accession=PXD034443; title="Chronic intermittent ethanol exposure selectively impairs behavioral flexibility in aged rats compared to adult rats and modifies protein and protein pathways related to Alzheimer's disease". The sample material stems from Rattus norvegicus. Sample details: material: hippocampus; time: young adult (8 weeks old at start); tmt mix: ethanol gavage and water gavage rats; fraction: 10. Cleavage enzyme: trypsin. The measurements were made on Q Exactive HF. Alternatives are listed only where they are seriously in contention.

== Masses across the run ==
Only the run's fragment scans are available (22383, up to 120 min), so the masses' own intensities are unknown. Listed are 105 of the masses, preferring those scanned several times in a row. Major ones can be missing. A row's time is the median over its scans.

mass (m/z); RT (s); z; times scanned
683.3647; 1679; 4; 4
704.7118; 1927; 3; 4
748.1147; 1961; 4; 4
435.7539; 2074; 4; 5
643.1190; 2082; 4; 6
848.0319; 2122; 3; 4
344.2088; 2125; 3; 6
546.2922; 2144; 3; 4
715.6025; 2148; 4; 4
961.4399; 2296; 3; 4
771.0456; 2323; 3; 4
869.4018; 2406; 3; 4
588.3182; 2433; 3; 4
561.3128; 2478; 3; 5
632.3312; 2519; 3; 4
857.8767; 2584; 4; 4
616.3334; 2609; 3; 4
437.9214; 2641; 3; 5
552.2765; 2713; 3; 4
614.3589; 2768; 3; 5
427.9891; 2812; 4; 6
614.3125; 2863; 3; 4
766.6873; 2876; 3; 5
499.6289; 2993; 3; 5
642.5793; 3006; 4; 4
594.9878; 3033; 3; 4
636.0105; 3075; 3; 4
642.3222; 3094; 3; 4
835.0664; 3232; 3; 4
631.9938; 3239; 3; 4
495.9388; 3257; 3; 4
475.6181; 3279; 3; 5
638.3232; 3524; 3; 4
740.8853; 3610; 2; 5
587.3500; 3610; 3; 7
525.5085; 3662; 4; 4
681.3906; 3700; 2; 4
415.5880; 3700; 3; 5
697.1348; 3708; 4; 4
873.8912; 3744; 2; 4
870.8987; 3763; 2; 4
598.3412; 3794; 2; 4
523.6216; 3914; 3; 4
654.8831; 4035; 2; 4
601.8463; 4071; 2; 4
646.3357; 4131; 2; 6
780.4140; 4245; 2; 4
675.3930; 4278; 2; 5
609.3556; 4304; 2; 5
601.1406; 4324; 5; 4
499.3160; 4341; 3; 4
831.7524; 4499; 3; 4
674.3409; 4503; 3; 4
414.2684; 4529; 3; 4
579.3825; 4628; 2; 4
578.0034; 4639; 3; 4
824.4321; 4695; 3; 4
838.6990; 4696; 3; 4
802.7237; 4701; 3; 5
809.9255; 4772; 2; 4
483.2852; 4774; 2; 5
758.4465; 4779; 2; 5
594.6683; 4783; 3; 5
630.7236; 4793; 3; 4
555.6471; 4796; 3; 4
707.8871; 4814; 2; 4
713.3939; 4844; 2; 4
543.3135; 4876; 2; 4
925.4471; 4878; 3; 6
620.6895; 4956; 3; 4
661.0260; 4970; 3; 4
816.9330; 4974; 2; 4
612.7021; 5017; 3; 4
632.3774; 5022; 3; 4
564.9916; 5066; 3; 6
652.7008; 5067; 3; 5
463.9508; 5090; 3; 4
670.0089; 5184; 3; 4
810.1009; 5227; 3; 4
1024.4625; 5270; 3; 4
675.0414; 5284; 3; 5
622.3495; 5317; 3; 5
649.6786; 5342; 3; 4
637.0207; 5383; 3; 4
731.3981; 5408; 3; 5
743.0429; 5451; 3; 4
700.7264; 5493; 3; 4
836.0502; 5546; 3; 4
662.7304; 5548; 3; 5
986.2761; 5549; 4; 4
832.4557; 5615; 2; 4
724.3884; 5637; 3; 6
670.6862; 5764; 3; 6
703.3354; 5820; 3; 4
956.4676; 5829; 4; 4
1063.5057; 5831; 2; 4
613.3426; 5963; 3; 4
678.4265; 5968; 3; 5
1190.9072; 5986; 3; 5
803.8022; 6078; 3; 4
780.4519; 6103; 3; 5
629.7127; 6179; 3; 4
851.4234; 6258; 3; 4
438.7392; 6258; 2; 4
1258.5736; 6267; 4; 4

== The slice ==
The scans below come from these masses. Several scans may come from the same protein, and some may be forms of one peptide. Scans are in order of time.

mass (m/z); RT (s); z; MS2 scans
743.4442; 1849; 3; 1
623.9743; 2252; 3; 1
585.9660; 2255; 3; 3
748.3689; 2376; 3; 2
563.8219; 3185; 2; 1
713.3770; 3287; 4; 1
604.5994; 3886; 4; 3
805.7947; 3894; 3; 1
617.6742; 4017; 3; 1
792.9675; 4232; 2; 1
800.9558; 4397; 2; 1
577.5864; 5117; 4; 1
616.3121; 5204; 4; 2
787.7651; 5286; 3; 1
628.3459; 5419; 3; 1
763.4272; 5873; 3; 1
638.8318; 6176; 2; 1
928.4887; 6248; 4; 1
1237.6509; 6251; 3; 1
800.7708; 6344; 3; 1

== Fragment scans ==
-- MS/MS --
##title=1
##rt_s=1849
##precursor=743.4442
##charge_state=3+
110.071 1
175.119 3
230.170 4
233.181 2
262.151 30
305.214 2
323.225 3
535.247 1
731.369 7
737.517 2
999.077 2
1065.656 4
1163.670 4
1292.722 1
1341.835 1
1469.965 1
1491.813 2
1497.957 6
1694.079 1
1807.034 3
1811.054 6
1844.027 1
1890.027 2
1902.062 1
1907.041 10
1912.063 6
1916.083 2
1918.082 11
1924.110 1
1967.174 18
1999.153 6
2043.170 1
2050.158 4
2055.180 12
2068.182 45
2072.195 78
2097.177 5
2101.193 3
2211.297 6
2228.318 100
Ranking:
1. [+304.2071]-K[+304.2071]QAEK[+304.2071]PVASDSR	99%
Protein: Ryanodine receptor 2 (Ryr2, B0LPN4)
What each peak is: 175.119: y1 | 262.151: y2 | 305.214: tag ion | 535.247: y5 | 731.369: y7 | 737.517: b1 | 1065.656: b4 | 1163.670: y8 | 1292.722: y9 | 1469.965: a5 | 1491.813: y11 | 1497.957: b5 | 1694.079: b7 | 1967.174: b10 | 2228.318: p

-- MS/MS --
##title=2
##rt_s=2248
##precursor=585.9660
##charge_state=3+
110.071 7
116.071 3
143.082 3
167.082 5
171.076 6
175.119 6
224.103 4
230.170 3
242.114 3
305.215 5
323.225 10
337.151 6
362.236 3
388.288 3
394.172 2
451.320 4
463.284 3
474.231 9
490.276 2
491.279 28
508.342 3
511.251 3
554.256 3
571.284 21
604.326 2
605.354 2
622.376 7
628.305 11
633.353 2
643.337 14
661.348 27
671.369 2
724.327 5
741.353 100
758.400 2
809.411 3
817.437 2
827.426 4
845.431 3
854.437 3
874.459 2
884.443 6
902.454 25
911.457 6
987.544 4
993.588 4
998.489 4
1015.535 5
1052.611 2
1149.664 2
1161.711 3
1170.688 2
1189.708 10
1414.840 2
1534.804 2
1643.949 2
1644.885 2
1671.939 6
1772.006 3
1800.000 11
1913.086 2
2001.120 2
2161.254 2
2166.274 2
Ranking:
1. [+304.2071]-GEP[+15.9949]GPSGLP[+15.9949]GPP[+15.9949]GER	75%
Protein: Collagen alpha-1(I) chain (Col1a1, P02454), if the peptide is right
What each peak is: 143.082: P[+15.9949]G-CO internal | 171.076: P[+15.9949]G internal | 175.119: y1 | 224.103: GPS-H2O internal | 242.114: GPS internal | 305.215: tag ion | 362.236: b1 | 463.284: a2 | 474.231: y4 | 491.279: b2 | 554.256: y5-NH3 | 571.284: y5 | 604.326: b3 | 628.305: y6 | 633.353: a4 | 643.337: b4-H2O | 661.348: b4 | 724.327: y7-NH3 | 741.353: y7 | 758.400: b5 | 817.437: a6 | 827.426: b6-H2O | 845.431: b6 | 854.437: y8 | 874.459: a7 | 884.443: b7-H2O | 902.454: b7 | 911.457: y9 | 987.544: a8 | 998.489: y10 | 1015.535: b8

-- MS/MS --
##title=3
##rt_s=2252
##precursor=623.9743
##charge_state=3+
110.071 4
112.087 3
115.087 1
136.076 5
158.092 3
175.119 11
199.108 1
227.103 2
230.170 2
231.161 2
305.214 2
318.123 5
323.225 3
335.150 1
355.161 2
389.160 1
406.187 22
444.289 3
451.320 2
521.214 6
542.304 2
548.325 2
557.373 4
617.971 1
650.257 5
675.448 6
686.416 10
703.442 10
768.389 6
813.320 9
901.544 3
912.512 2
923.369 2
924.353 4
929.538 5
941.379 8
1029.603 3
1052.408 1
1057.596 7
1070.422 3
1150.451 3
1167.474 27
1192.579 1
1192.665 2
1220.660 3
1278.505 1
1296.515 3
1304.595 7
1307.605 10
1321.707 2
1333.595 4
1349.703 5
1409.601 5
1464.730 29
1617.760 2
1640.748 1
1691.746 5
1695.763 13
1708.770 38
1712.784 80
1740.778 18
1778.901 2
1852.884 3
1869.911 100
Ranking:
1. [+304.2071]-RLEPEQYEDAC[+57.0215]R	99%
Protein: Phospholipid-transporting ATPase (Atp11a, D4A7K5)
What each peak is: 112.087: immonium R-NH3 | 136.076: immonium Y | 158.092: y1-NH3 | 175.119: y1 | 231.161: b1++ | 305.214: tag ion | 318.123: y2-NH3 | 335.150: y2 | 355.161: PEQ internal | 389.160: y3-NH3 | 406.187: y3 | 521.214: y4 | 557.373: b2-NH3 | 617.971: p-H2O+++ | 650.257: y5 | 675.448: a3 | 686.416: b3-NH3 | 703.442: b3 | 768.389: b10++ | 813.320: y6 | 901.544: a5 | 912.512: b5-NH3 | 923.369: y7-H2O | 924.353: y7-NH3 | 929.538: b5 | 941.379: y7 | 1029.603: a6 | 1052.408: y8-H2O | 1057.596: b6 | 1070.422: y8 | 1150.451: y9-NH3 | 1167.474: y9 | 1192.665: a7 | 1220.660: b7 | 1278.505: y10-H2O | 1296.515: y10 | 1321.707: a8 | 1349.703: b8 | 1409.601: y11 | 1464.730: b9 | 1869.911: p

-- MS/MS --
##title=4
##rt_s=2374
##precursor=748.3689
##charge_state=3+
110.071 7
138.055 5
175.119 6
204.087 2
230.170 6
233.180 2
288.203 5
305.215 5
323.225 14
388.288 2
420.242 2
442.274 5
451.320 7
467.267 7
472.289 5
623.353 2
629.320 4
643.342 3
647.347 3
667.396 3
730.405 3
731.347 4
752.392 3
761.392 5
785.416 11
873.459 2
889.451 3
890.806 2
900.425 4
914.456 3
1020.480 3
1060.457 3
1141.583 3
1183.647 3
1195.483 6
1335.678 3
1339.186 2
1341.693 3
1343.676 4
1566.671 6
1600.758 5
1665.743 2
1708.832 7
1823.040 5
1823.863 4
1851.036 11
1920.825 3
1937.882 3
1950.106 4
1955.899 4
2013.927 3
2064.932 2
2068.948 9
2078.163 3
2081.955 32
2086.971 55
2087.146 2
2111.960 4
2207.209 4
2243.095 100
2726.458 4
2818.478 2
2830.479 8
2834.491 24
Ranking:
1. [+304.2071]-DDK[+304.2071]SEC[+57.0215]PC[+57.0215]PEEIR	90%
Protein: Ryanodine receptor 2 (Ryr2, B0LPN4)
What each peak is: 175.119: y1 | 288.203: y2 | 305.215: tag ion | 420.242: b1 | 643.342: y5 | 900.425: y7 | 1060.457: y8 | 1183.647: b5 | 1343.676: b6 | 1600.758: b8 | 1708.832: y11 | 1823.863: y12 | 1937.882: b11-H2O | 1955.899: b11 | 2243.095: p

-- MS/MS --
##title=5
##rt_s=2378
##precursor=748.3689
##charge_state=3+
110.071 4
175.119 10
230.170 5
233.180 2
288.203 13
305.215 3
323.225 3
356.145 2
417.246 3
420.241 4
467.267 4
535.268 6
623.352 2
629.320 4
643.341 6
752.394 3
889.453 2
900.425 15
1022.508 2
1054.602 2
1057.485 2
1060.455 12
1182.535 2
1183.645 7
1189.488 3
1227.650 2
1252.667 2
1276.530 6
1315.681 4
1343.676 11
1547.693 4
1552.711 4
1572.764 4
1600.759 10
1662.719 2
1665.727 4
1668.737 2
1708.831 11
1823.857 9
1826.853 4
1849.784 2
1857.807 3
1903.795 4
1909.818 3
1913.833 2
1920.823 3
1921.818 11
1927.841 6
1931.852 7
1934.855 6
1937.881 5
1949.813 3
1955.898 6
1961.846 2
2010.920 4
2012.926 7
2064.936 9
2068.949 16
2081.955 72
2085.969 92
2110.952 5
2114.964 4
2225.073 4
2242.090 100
The same precursor as scan 4 and at about the same time. Shared peaks include that scan's b11, y1, y2, y5, y7, y8, y11 and y12.
Ranking:
1. [+304.2071]-DDK[+304.2071]SEC[+57.0215]PC[+57.0215]PEEIR	99%
Protein: Ryanodine receptor 2 (Ryr2, B0LPN4)
What each peak is: 175.119: y1 | 288.203: y2 | 305.215: tag ion | 356.145: PEE internal | 417.246: y3 | 420.241: b1 | 535.268: b2 | 643.341: y5 | 900.425: y7 | 1054.602: b4 | 1060.455: y8 | 1183.645: b5 | 1189.488: y9 | 1276.530: y10 | 1315.681: a6 | 1343.676: b6 | 1572.764: a8 | 1600.759: b8 | 1708.831: y11 | 1823.857: y12 | 1826.853: b10 | 1937.881: b11-H2O | 1955.898: b11

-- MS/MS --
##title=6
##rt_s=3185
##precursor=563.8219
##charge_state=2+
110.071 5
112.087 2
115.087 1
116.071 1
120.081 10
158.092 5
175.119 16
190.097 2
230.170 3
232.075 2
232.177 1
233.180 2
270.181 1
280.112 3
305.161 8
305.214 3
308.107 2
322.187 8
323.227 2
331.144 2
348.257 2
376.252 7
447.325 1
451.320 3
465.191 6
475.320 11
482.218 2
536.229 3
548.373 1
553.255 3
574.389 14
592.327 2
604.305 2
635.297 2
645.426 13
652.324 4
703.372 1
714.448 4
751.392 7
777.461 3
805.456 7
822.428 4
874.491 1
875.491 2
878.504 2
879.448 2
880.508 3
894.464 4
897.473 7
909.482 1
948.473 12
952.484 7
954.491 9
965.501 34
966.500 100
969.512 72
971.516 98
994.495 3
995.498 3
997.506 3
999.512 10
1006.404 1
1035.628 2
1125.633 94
Ranking:
1. [+304.2071]-AVVAC[+57.0215]FR	99%
Protein: Ryanodine receptor 2 (Ryr2, B0LPN4) (or a close relative)
What each peak is: 112.087: immonium R-NH3 | 120.081: immonium F | 158.092: y1-NH3 | 175.119: y1 | 305.161: y2-NH3 | 305.214: tag ion | 322.187: y2 | 348.257: a1 | 376.252: b1 | 447.325: a2 | 465.191: y3-NH3 | 475.320: b2 | 482.218: y3 | 536.229: y4-NH3 | 553.255: y4 | 574.389: b3 | 635.297: y5-NH3 | 645.426: b4 | 652.324: y5 | 751.392: y6 | 777.461: a5 | 805.456: b5

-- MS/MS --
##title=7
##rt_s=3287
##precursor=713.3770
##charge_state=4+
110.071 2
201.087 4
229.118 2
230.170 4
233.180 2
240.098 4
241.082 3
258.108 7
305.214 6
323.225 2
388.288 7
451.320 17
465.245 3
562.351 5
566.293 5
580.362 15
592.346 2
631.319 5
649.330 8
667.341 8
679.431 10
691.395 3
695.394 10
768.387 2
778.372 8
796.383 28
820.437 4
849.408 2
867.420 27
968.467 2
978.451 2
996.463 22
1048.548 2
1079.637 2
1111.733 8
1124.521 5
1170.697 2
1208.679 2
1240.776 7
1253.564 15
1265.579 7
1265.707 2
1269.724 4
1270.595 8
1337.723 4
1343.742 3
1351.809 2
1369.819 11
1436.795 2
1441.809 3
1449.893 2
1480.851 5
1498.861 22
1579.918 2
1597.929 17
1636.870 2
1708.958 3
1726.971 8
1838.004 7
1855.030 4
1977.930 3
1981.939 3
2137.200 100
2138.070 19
Ranking:
1. [+304.2071]-C[+57.0215]TTEAEQEVEEEK[+304.2071]VEK[+304.2071]	99%
Protein: RELT-like 1 (Rell1, A0A8I6AI49)
What each peak is: 201.087: EA internal | 229.118: EV internal | 240.098: EQ-H2O internal | 258.108: EQ internal | 305.214: tag ion | 451.320: y1 | 465.245: b1 | 562.351: y2-H2O | 566.293: b2 | 580.362: y2 | 649.330: b3-H2O | 667.341: b3 | 679.431: y3 | 691.395: EEK[+304.2071] internal | 768.387: a4 | 778.372: b4-H2O | 796.383: b4 | 820.437: EEEK[+304.2071] internal | 849.408: b5-H2O | 867.420: b5 | 968.467: a6 | 978.451: b6-H2O | 996.463: b6 | 1111.733: y4 | 1124.521: b7 | 1240.776: y5 | 1253.564: b8 | 1351.809: y6-H2O | 1369.819: y6 | 1480.851: y7-H2O | 1498.861: y7 | 1579.918: y8-H2O | 1597.929: y8 | 1708.958: y9-H2O | 1726.971: y9 | 1838.004: y10-NH3 | 1855.030: y10

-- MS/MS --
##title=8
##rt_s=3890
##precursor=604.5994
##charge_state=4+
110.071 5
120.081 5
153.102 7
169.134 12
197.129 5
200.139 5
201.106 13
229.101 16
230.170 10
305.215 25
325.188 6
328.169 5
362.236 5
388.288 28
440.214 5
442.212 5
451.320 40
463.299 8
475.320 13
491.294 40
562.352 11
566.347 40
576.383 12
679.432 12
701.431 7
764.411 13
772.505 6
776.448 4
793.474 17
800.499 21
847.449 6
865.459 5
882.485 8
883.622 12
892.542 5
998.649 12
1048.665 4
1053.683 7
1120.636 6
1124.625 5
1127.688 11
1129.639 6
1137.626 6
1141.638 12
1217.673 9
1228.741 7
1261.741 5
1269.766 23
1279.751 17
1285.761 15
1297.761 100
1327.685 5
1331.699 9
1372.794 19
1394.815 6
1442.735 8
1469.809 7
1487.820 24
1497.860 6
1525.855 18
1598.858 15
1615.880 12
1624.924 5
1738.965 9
Ranking:
1. [+304.2071]-WLPVQDSGTEDK[+304.2071]K[+304.2071]	99%
Protein: Signal peptidase complex subunit 1 (Spcs1, D3ZFK5)
What each peak is: 305.215: tag ion | 325.188: PVQ internal | 440.214: PVQD internal | 451.320: y1 | 463.299: a1 | 491.294: b1 | 576.383: a2 | 701.431: b3 | 772.505: a4 | 800.499: b4 | 883.622: y2 | 998.649: y3 | 1127.688: y4 | 1228.741: y5 | 1285.761: y6 | 1372.794: y7 | 1469.809: y8-H2O | 1487.820: y8 | 1598.858: y9-NH3 | 1615.880: y9

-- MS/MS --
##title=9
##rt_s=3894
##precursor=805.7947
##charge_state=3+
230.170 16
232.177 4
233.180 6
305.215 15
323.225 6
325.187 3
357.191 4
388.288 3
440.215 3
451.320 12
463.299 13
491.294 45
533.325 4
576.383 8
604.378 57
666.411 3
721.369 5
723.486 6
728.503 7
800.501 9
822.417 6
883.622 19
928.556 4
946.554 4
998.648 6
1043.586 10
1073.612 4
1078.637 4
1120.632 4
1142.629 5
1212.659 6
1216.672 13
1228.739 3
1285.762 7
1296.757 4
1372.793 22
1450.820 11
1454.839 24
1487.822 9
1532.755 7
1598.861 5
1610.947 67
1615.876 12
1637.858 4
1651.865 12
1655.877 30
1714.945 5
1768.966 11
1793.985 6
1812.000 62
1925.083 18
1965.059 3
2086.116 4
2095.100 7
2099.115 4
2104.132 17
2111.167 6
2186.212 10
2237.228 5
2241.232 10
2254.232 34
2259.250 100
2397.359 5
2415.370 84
Same neutral mass as scan 8, at another charge and at about the same time. Recurring here: scan 8's y1, y2, y3, y5, y6, y7, y8 and y9.
Ranking:
1. [+304.2071]-WLPVQDSGTEDK[+304.2071]K[+304.2071]	99%
Protein: Signal peptidase complex subunit 1 (Spcs1, D3ZFK5)
What each peak is: 305.215: tag ion | 325.187: PVQ internal | 440.215: PVQD internal | 451.320: y1 | 463.299: a1 | 491.294: b1 | 576.383: a2 | 604.378: b2 | 800.501: b4 | 883.622: y2 | 928.556: b5 | 998.648: y3 | 1043.586: b6 | 1228.739: y5 | 1285.762: y6 | 1372.793: y7 | 1487.822: y8 | 1532.755: b11 | 1598.861: y9-NH3 | 1615.876: y9 | 1714.945: y10 | 1793.985: y11-H2O | 1812.000: y11 | 1925.083: y12 | 1965.059: b12 | 2415.370: p

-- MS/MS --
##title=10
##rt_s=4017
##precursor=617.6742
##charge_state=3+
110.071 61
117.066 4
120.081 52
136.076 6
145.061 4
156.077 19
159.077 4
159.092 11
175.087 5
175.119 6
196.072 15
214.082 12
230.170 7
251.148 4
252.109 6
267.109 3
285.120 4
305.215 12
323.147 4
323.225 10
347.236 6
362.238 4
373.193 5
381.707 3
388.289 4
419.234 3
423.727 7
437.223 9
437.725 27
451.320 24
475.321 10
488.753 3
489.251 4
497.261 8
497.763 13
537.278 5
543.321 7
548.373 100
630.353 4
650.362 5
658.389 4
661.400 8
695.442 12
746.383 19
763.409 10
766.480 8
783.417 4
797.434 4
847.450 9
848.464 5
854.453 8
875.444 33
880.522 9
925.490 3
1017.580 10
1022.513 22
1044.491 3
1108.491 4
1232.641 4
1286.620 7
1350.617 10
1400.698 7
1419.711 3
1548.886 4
Ranking:
1. GSSAGFLTLHNAFPK[+304.2071]	99%
Protein: Voltage-dependent calcium channel gamma-8 subunit (Cacng8, Q8VHW5)
What each peak is: 110.071: immonium H | 117.066: a2 | 120.081: immonium F | 145.061: b2 | 159.077: SA internal | 214.082: b3-H2O | 252.109: HN internal | 285.120: b4-H2O | 305.215: tag ion | 323.147: HNA internal | 451.320: y1 | 548.373: y2 | 695.442: y3 | 766.480: y4 | 880.522: y5 | 1017.580: y6 | 1286.620: b13-NH3 | 1400.698: b14 | 1548.886: y11

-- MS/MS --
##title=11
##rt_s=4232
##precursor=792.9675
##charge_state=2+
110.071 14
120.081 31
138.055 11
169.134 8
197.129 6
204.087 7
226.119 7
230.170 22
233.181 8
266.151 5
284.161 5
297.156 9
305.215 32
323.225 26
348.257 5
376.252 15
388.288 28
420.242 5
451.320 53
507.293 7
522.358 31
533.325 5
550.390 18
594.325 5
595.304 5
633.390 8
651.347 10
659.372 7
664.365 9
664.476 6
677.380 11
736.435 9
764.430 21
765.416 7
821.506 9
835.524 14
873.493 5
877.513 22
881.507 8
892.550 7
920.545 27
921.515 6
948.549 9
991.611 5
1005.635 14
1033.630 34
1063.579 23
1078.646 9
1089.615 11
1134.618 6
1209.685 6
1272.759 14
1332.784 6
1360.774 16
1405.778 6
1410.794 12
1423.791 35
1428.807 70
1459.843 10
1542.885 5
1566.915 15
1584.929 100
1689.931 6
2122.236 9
Ranking:
1. [+304.2071]-AMSGLIADAK[+304.2071]	99%
Protein: Proteasome subunit alpha type-5 (Psma5, P34064)
What each peak is: 305.215: tag ion | 348.257: a1 | 376.252: b1 | 451.320: y1 | 507.293: b2 | 522.358: y2 | 594.325: b3 | 651.347: b4 | 736.435: a5 | 764.430: b5 | 821.506: y5 | 877.513: b6 | 948.549: b7 | 991.611: y7 | 1063.579: b8 | 1078.646: y8 | 1134.618: b9 | 1209.685: y9 | 1584.929: p

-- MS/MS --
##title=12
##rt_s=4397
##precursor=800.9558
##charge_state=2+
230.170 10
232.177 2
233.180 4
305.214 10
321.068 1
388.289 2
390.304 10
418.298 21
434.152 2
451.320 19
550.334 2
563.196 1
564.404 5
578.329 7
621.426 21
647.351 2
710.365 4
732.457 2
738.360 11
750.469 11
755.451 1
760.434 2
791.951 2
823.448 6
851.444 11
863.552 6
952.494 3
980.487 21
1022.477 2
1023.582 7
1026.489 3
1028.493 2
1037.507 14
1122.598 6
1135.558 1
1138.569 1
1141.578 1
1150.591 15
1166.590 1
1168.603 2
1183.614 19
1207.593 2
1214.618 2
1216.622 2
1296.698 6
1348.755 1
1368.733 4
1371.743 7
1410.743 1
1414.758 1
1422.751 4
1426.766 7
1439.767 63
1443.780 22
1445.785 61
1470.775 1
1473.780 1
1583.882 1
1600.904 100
Ranking:
1. [+304.2071]-IC[+57.0215]C[+57.0215]LEGLK[+304.2071]	99%
Protein: Voltage-dependent calcium channel gamma-8 subunit (Cacng8, Q8VHW5)
What each peak is: 305.214: tag ion | 390.304: a1 | 418.298: b1 | 434.152: C[+57.0215]C[+57.0215]L internal | 451.320: y1 | 550.334: a2 | 563.196: C[+57.0215]C[+57.0215]LE internal | 564.404: y2 | 578.329: b2 | 621.426: y3 | 710.365: a3 | 732.457: y4-H2O | 738.360: b3 | 750.469: y4 | 791.951: p-H2O++ | 823.448: a4 | 851.444: b4 | 863.552: y5 | 952.494: a5 | 980.487: b5 | 1023.582: y6 | 1037.507: b6 | 1122.598: a7 | 1150.591: b7 | 1166.590: y7-NH3 | 1183.614: y7 | 1600.904: p

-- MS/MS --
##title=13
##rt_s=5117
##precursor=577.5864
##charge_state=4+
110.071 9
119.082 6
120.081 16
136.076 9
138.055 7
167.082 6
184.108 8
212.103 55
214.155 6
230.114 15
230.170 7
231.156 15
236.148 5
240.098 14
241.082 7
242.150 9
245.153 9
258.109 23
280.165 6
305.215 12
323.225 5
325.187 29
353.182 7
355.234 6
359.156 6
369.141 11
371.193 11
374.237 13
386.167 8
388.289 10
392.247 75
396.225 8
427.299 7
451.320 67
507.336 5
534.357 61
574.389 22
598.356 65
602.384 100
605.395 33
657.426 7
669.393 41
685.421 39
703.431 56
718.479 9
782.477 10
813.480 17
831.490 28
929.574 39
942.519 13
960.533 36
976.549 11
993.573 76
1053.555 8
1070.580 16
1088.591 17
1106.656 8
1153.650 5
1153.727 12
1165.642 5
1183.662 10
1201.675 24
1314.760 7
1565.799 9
Ranking:
1. [+304.2071]-SPLTQEQLIPNLAM[+15.9949]K[+304.2071]	99%
Protein: E3 ubiquitin-protein ligase CHIP (Stub1, A6HD62)
What each peak is: 184.108: PN-CO internal | 212.103: PN internal | 214.155: QL-CO internal | 230.114: TQ internal | 240.098: QE-H2O internal | 242.150: QL internal | 258.109: QE internal | 305.215: tag ion | 325.187: IPN internal | 353.182: EQL-H2O internal | 355.234: QLI internal | 359.156: TQE internal | 371.193: EQL internal | 386.167: QEQ internal | 392.247: b1 | 396.225: PNLA internal | 451.320: y1 | 534.357: y2-CH4SO | 574.389: a3 | 598.356: y2 | 602.384: b3 | 605.395: y3-CH4SO | 669.393: y3 | 685.421: b4-H2O | 703.431: b4 | 718.479: y4-CH4SO | 782.477: y4 | 813.480: b5-H2O | 831.490: b5 | 929.574: y6-CH4SO | 942.519: b6-H2O | 960.533: b6 | 976.549: y6-NH3 | 993.573: y6 | 1070.580: b7-H2O | 1088.591: b7 | 1106.656: y7 | 1183.662: b8-H2O | 1201.675: b8 | 1314.760: b9

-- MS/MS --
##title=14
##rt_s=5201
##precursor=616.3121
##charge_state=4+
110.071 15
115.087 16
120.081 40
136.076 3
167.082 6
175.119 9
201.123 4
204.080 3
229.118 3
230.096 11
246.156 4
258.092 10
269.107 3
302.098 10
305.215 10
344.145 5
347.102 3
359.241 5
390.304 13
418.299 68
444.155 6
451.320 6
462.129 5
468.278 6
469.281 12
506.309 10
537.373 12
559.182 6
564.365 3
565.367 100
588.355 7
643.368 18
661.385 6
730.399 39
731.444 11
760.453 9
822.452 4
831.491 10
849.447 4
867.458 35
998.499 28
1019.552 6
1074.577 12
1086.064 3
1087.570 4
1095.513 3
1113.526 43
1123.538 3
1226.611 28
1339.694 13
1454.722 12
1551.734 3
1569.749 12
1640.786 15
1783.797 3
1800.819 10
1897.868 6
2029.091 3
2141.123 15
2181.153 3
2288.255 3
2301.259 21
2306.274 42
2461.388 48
Ranking:
1. [+304.2071]-LFPC[+57.0215]ADDLLDMHSHFLAR	99%
Protein: Rho/Rac guanine nucleotide exchange factor 18 (Arhgef18, A0A8I5ZLL3)
What each peak is: 110.071: immonium H | 120.081: immonium F | 175.119: y1 | 201.123: DL-CO internal | 229.118: DL internal | 230.096: PC[+57.0215]-CO internal | 246.156: y2 | 258.092: PC[+57.0215] internal | 269.107: MH internal | 302.098: ADD internal | 305.215: tag ion | 344.145: DDL internal | 347.102: C[+57.0215]AD internal | 359.241: y3 | 390.304: a1 | 418.299: b1 | 444.155: PC[+57.0215]AD internal | 462.129: C[+57.0215]ADD internal | 506.309: y4 | 537.373: a2 | 559.182: PC[+57.0215]ADD internal | 565.367: b2 | 643.368: y5 | 730.399: y6 | 822.452: b4 | 849.447: y7-H2O | 867.458: y7 | 998.499: y8 | 1095.513: y9-H2O | 1113.526: y9 | 1123.538: b7 | 1226.611: y10 | 1339.694: y11 | 1454.722: y12 | 1551.734: y13-H2O | 1569.749: y13 | 1640.786: y14 | 1783.797: y15-NH3 | 1800.819: y15 | 1897.868: y16

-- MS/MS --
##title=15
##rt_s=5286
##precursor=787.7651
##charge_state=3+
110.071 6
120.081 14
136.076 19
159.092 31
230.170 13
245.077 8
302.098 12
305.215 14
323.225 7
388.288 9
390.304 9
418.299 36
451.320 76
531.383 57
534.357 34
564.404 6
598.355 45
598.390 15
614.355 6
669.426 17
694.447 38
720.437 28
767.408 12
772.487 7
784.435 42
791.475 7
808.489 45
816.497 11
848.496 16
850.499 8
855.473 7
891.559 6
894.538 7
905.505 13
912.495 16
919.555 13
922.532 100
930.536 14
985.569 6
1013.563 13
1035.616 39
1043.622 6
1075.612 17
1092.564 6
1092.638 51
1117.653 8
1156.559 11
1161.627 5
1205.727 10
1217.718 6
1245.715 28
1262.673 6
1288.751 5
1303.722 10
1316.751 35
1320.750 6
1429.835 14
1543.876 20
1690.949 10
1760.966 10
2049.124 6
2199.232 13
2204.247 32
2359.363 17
Ranking:
1. [+304.2071]-IIYNNLGIDEGAWM[+15.9949]K[+304.2071]	99%
Protein: Ryanodine receptor 2 (Ryr2, B0LPN4)
What each peak is: 136.076: immonium Y | 159.092: immonium W | 245.077: DE internal | 302.098: DEG internal | 305.215: tag ion | 390.304: a1 | 418.299: b1 | 451.320: y1 | 531.383: b2 | 534.357: y2-CH4SO | 598.355: y2 | 694.447: b3 | 720.437: y3-CH4SO | 767.408: y3-NH3 | 784.435: y3 | 791.475: y4-CH4SO | 808.489: b4 | 848.496: y5-CH4SO | 855.473: y4 | 894.538: a5 | 905.505: b5-NH3 | 912.495: y5 | 922.532: b5 | 1035.616: b6 | 1075.612: b7-NH3 | 1092.564: y7-CH4SO | 1092.638: b7 | 1156.559: y7 | 1205.727: b8 | 1262.673: y9-CH4SO | 1303.722: b9-NH3 | 1320.750: b9

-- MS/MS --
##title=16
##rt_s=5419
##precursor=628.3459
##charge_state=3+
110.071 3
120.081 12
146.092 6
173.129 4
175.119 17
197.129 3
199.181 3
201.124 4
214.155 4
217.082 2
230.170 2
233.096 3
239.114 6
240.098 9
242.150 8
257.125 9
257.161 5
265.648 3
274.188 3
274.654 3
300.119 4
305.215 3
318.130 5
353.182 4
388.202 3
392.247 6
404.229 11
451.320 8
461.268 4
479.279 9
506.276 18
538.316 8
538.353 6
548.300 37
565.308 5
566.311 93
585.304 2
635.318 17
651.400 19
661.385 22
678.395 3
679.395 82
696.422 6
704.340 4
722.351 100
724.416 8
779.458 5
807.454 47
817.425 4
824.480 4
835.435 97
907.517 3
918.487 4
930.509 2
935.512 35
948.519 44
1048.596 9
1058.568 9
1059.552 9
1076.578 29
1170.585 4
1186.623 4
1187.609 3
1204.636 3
Ranking:
1. [+304.2071]-SSSLQQLISETMVR	99%
Protein: Ryanodine receptor 2 (Ryr2, B0LPN4)
What each peak is: 173.129: SL-CO internal | 175.119: y1 | 201.124: SL internal | 214.155: LQ-CO internal | 217.082: SE internal | 233.096: TM internal | 242.150: LQ internal | 257.125: QQ internal | 257.161: y2-NH3 | 274.188: y2 | 300.119: SET-H2O internal | 305.215: tag ion | 318.130: SET internal | 388.202: y3-NH3 | 392.247: b1 | 461.268: b2-H2O | 479.279: b2 | 506.276: y4 | 538.316: a3 | 548.300: b3-H2O | 566.311: b3 | 635.318: y5 | 651.400: a4 | 661.385: b4-H2O | 679.395: b4 | 704.340: y6-H2O | 722.351: y6 | 779.458: a5 | 807.454: b5 | 817.425: y7-H2O | 835.435: y7 | 907.517: a6 | 918.487: b6-NH3 | 930.509: y8-H2O | 935.512: b6 | 948.519: y8 | 1048.596: b7 | 1058.568: y9-H2O | 1059.552: y9-NH3 | 1076.578: y9 | 1186.623: y10-H2O | 1187.609: y10-NH3 | 1204.636: y10

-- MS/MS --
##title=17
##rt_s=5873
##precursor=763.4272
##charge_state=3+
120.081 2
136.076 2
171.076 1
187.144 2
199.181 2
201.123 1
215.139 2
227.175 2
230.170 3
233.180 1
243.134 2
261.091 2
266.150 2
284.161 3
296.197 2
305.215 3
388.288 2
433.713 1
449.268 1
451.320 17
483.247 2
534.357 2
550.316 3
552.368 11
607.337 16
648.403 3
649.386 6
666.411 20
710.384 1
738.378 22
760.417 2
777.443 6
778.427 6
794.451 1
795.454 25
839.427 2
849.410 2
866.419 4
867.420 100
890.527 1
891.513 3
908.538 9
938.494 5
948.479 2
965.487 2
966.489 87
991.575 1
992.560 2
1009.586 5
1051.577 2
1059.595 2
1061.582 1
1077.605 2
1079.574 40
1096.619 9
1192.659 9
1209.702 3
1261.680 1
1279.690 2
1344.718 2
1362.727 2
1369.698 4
Ranking:
1. [+304.2071]-GSTGMEVLLSTLENTK[+304.2071]	99%
Protein: Cytosolic carboxypeptidase 1 (Agtpbp1, A6KAI4)
What each peak is: 187.144: TL-CO internal | 199.181: LL-CO internal | 201.123: LS internal | 215.139: TL internal | 227.175: LL internal | 243.134: LE internal | 261.091: ME internal | 305.215: tag ion | 449.268: b2 | 451.320: y1 | 534.357: y2-H2O | 550.316: b3 | 552.368: y2 | 607.337: b4 | 648.403: y3-H2O | 649.386: y3-NH3 | 666.411: y3 | 710.384: a5 | 738.378: b5 | 777.443: y4-H2O | 778.427: y4-NH3 | 795.454: y4 | 839.427: a6 | 849.410: b6-H2O | 867.420: b6 | 890.527: y5-H2O | 891.513: y5-NH3 | 908.538: y5 | 938.494: a7 | 948.479: b7-H2O | 966.489: b7 | 991.575: y6-H2O | 992.560: y6-NH3 | 1009.586: y6 | 1051.577: a8 | 1079.574: b8 | 1096.619: y7 | 1192.659: b9 | 1209.702: y8 | 1261.680: b10-H2O | 1279.690: b10 | 1362.727: b11-H2O

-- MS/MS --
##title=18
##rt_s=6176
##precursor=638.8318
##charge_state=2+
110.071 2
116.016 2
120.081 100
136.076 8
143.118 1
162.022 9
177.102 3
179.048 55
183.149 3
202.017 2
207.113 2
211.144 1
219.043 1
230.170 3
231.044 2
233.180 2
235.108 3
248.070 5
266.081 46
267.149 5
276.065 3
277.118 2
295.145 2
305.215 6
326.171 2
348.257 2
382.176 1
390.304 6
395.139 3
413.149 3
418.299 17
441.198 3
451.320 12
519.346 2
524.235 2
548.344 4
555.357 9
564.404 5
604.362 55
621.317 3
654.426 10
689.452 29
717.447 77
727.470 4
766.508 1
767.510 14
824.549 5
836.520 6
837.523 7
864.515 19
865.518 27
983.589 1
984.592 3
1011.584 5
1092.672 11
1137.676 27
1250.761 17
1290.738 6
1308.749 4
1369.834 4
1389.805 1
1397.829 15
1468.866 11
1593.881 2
Ranking:
1. [+304.2071]-LEGIFFSC[+57.0215]	99%
Protein: Phytanoyl-CoA hydroxylase-interacting protein-like (Phyhipl, Q6AYN4)
What each peak is: 120.081: immonium F | 179.048: y1 | 207.113: FS-CO internal | 235.108: FS internal | 248.070: y2-H2O | 266.081: y2 | 267.149: FF-CO internal | 295.145: FF internal | 305.215: tag ion | 382.176: FFS internal | 390.304: a1 | 395.139: y3-H2O | 413.149: y3 | 418.299: b1 | 519.346: a2 | 604.362: b3 | 689.452: a4 | 717.447: b4 | 836.520: a5 | 864.515: b5 | 983.589: a6 | 1011.584: b6

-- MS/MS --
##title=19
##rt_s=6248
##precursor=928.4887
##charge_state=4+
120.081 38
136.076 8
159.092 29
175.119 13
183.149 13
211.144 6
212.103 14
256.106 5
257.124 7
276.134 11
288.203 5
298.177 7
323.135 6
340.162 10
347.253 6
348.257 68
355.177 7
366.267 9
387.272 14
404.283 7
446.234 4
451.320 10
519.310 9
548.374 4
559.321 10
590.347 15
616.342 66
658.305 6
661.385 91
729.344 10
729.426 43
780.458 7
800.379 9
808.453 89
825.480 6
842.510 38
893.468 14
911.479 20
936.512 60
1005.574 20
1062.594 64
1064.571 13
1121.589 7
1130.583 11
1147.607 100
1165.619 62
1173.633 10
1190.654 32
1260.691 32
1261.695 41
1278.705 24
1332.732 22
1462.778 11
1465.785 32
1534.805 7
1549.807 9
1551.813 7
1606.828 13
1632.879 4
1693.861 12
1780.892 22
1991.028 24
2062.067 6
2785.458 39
Ranking:
1. [+304.2071]-VDAAFQQTLWSVAPISSGSEAAQGYLIGGDVLR	99%
Protein: Ryanodine receptor 2 (Ryr2, B0LPN4)
What each peak is: 120.081: immonium F | 136.076: immonium Y | 159.092: immonium W | 175.119: y1 | 183.149: PI-CO internal | 211.144: PI internal | 257.124: QQ internal | 276.134: FQ internal | 288.203: y2 | 298.177: PIS internal | 387.272: y3 | 404.283: b1 | 519.310: b2 | 559.321: y5 | 590.347: b3 | 616.342: y6 | 661.385: b4 | 729.426: y7 | 780.458: a5 | 808.453: b5 | 825.480: y8-NH3 | 842.510: y8 | 936.512: b6 | 1005.574: y9 | 1062.594: y10 | 1064.571: b7 | 1147.607: b8-H2O | 1165.619: b8 | 1173.633: y11-NH3 | 1190.654: y11 | 1260.691: b9-H2O | 1261.695: y12 | 1278.705: b9 | 1332.732: y13 | 1551.813: b11 | 1632.879: b12-H2O

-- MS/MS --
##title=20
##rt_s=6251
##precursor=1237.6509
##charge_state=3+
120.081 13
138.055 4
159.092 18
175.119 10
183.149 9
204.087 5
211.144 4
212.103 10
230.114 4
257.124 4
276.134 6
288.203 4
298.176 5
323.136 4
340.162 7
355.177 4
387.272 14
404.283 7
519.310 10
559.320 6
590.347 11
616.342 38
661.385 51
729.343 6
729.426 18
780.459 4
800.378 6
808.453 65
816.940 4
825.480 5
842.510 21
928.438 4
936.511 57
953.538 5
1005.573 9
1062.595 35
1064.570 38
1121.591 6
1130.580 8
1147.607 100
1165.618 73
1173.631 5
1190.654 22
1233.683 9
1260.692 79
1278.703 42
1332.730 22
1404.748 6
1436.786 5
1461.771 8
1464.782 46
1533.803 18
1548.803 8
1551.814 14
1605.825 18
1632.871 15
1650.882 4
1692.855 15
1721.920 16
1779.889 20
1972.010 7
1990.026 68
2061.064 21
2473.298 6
The same neutral mass as scan 19, at another charge and at about the same time. The peaks in common include scan 19's y5, y6, y7, y8, y9, y10, y11 and y13.
Ranking:
1. [+304.2071]-VDAAFQQTLWSVAPISSGSEAAQGYLIGGDVLR	99%
Protein: Ryanodine receptor 2 (Ryr2, B0LPN4)
What each peak is: 120.081: immonium F | 159.092: immonium W | 175.119: y1 | 183.149: PI-CO internal | 211.144: PI internal | 212.103: QT-H2O internal | 230.114: QT internal | 257.124: QQ internal | 276.134: FQ internal | 288.203: y2 | 298.176: PIS internal | 387.272: y3 | 404.283: b1 | 519.310: b2 | 559.320: y5 | 590.347: b3 | 616.342: y6 | 661.385: b4 | 729.426: y7 | 780.459: a5 | 808.453: b5 | 825.480: y8-NH3 | 842.510: y8 | 936.511: b6 | 1005.573: y9 | 1062.595: y10 | 1064.570: b7 | 1147.607: b8-H2O | 1165.618: b8 | 1173.631: y11-NH3 | 1190.654: y11 | 1260.692: b9-H2O | 1278.703: b9 | 1332.730: y13 | 1436.786: a10 | 1461.771: y14 | 1464.782: b10 | 1533.803: b11-H2O | 1548.803: y15 | 1551.814: b11 | 1605.825: y16 | 1632.871: b12-H2O | 1650.882: b12 | 1692.855: y17 | 1721.920: b13 | 1779.889: y18 | 1972.010: y20-H2O | 1990.026: y20 | 2061.064: y21

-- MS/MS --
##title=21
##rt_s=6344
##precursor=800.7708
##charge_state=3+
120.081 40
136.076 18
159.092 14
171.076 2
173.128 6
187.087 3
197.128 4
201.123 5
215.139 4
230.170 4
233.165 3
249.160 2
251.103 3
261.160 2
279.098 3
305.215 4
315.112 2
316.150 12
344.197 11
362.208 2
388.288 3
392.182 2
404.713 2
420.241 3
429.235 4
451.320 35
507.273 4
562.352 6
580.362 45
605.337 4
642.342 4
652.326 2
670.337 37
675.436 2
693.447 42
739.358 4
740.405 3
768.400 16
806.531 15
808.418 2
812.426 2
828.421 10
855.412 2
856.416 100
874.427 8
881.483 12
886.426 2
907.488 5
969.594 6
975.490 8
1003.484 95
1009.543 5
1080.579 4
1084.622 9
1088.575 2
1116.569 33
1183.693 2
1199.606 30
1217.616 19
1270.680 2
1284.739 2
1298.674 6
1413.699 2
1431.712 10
Ranking:
1. [+304.2071]-DSYWFITVDYLLEK[+304.2071]	99%
Protein: Adenosine 5'-monophosphoramidase HINT3 (Hint3, F1M9G8)
What each peak is: 120.081: immonium F | 136.076: immonium Y | 159.092: immonium W | 173.128: TV-CO internal | 197.128: IT-H2O internal | 201.123: TV internal | 215.139: IT internal | 233.165: FI-CO internal | 251.103: SY internal | 261.160: FI internal | 279.098: DY internal | 305.215: tag ion | 316.150: TVD internal | 344.197: FIT-H2O internal | 362.208: FIT internal | 392.182: DYL internal | 420.241: b1 | 429.235: ITVD internal | 451.320: y1 | 507.273: b2 | 562.352: y2-H2O | 580.362: y2 | 642.342: a3 | 652.326: b3-H2O | 670.337: b3 | 675.436: y3-H2O | 693.447: y3 | 806.531: y4 | 828.421: a4 | 856.416: b4 | 969.594: y5 | 975.490: a5 | 1003.484: b5 | 1084.622: y6 | 1088.575: a6 | 1116.569: b6 | 1183.693: y7 | 1199.606: b7-H2O | 1217.616: b7 | 1284.739: y8 | 1298.674: b8-H2O | 1413.699: b9-H2O | 1431.712: b9

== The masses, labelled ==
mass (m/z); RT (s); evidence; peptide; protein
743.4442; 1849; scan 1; [+304.2071]-K[+304.2071]QAEK[+304.2071]PVASDSR; Ryr2
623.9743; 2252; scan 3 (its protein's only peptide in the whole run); [+304.2071]-RLEPEQYEDAC[+57.0215]R; Atp11a (rests on one peptide)
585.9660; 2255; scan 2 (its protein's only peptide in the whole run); [+304.2071]-GEP[+15.9949]GPSGLP[+15.9949]GPP[+15.9949]GER (uncertain); Col1a1, if the peptide is right (rests on one peptide)
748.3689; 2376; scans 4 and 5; [+304.2071]-DDK[+304.2071]SEC[+57.0215]PC[+57.0215]PEEIR; Ryr2
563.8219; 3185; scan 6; [+304.2071]-AVVAC[+57.0215]FR; Ryr2 (or a close relative)
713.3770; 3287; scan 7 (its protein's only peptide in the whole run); [+304.2071]-C[+57.0215]TTEAEQEVEEEK[+304.2071]VEK[+304.2071]; Rell1 (rests on one peptide)
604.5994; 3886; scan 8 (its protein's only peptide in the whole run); [+304.2071]-WLPVQDSGTEDK[+304.2071]K[+304.2071]; Spcs1 (rests on one peptide)
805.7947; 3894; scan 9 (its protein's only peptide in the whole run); [+304.2071]-WLPVQDSGTEDK[+304.2071]K[+304.2071]; Spcs1 (rests on one peptide)
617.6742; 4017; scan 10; GSSAGFLTLHNAFPK[+304.2071]; Cacng8
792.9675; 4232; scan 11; [+304.2071]-AMSGLIADAK[+304.2071]; Psma5
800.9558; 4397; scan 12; [+304.2071]-IC[+57.0215]C[+57.0215]LEGLK[+304.2071]; Cacng8
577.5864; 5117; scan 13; [+304.2071]-SPLTQEQLIPNLAM[+15.9949]K[+304.2071]; Stub1
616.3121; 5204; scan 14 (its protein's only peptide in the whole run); [+304.2071]-LFPC[+57.0215]ADDLLDMHSHFLAR; Arhgef18 (rests on one peptide)
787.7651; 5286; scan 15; [+304.2071]-IIYNNLGIDEGAWM[+15.9949]K[+304.2071]; Ryr2
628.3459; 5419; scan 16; [+304.2071]-SSSLQQLISETMVR; Ryr2
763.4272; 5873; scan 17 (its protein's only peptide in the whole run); [+304.2071]-GSTGMEVLLSTLENTK[+304.2071]; Agtpbp1 (rests on one peptide)
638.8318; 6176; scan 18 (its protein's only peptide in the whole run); [+304.2071]-LEGIFFSC[+57.0215]; Phyhipl (rests on one peptide)
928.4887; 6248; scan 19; [+304.2071]-VDAAFQQTLWSVAPISSGSEAAQGYLIGGDVLR; Ryr2
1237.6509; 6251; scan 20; [+304.2071]-VDAAFQQTLWSVAPISSGSEAAQGYLIGGDVLR; Ryr2
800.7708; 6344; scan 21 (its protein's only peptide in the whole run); [+304.2071]-DSYWFITVDYLLEK[+304.2071]; Hint3 (rests on one peptide)

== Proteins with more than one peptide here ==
- Scans 1, 4, 5, 6, 15, 16, 19 and 20: 6 peptides of Ryanodine receptor 2 (Ryr2, B0LPN4). These scans cover residues 196-228, 1973-1985, 2034-2045, 2047-2060, 3275-3289 and 3578-3584 of its 4955 residues. 1 of the peptides could also come from a close relative.
- Scans 10 and 12: 2 peptides of Voltage-dependent calcium channel gamma-8 subunit (Cacng8, Q8VHW5). These scans cover residues 89-96 and 356-370 of its 421 residues.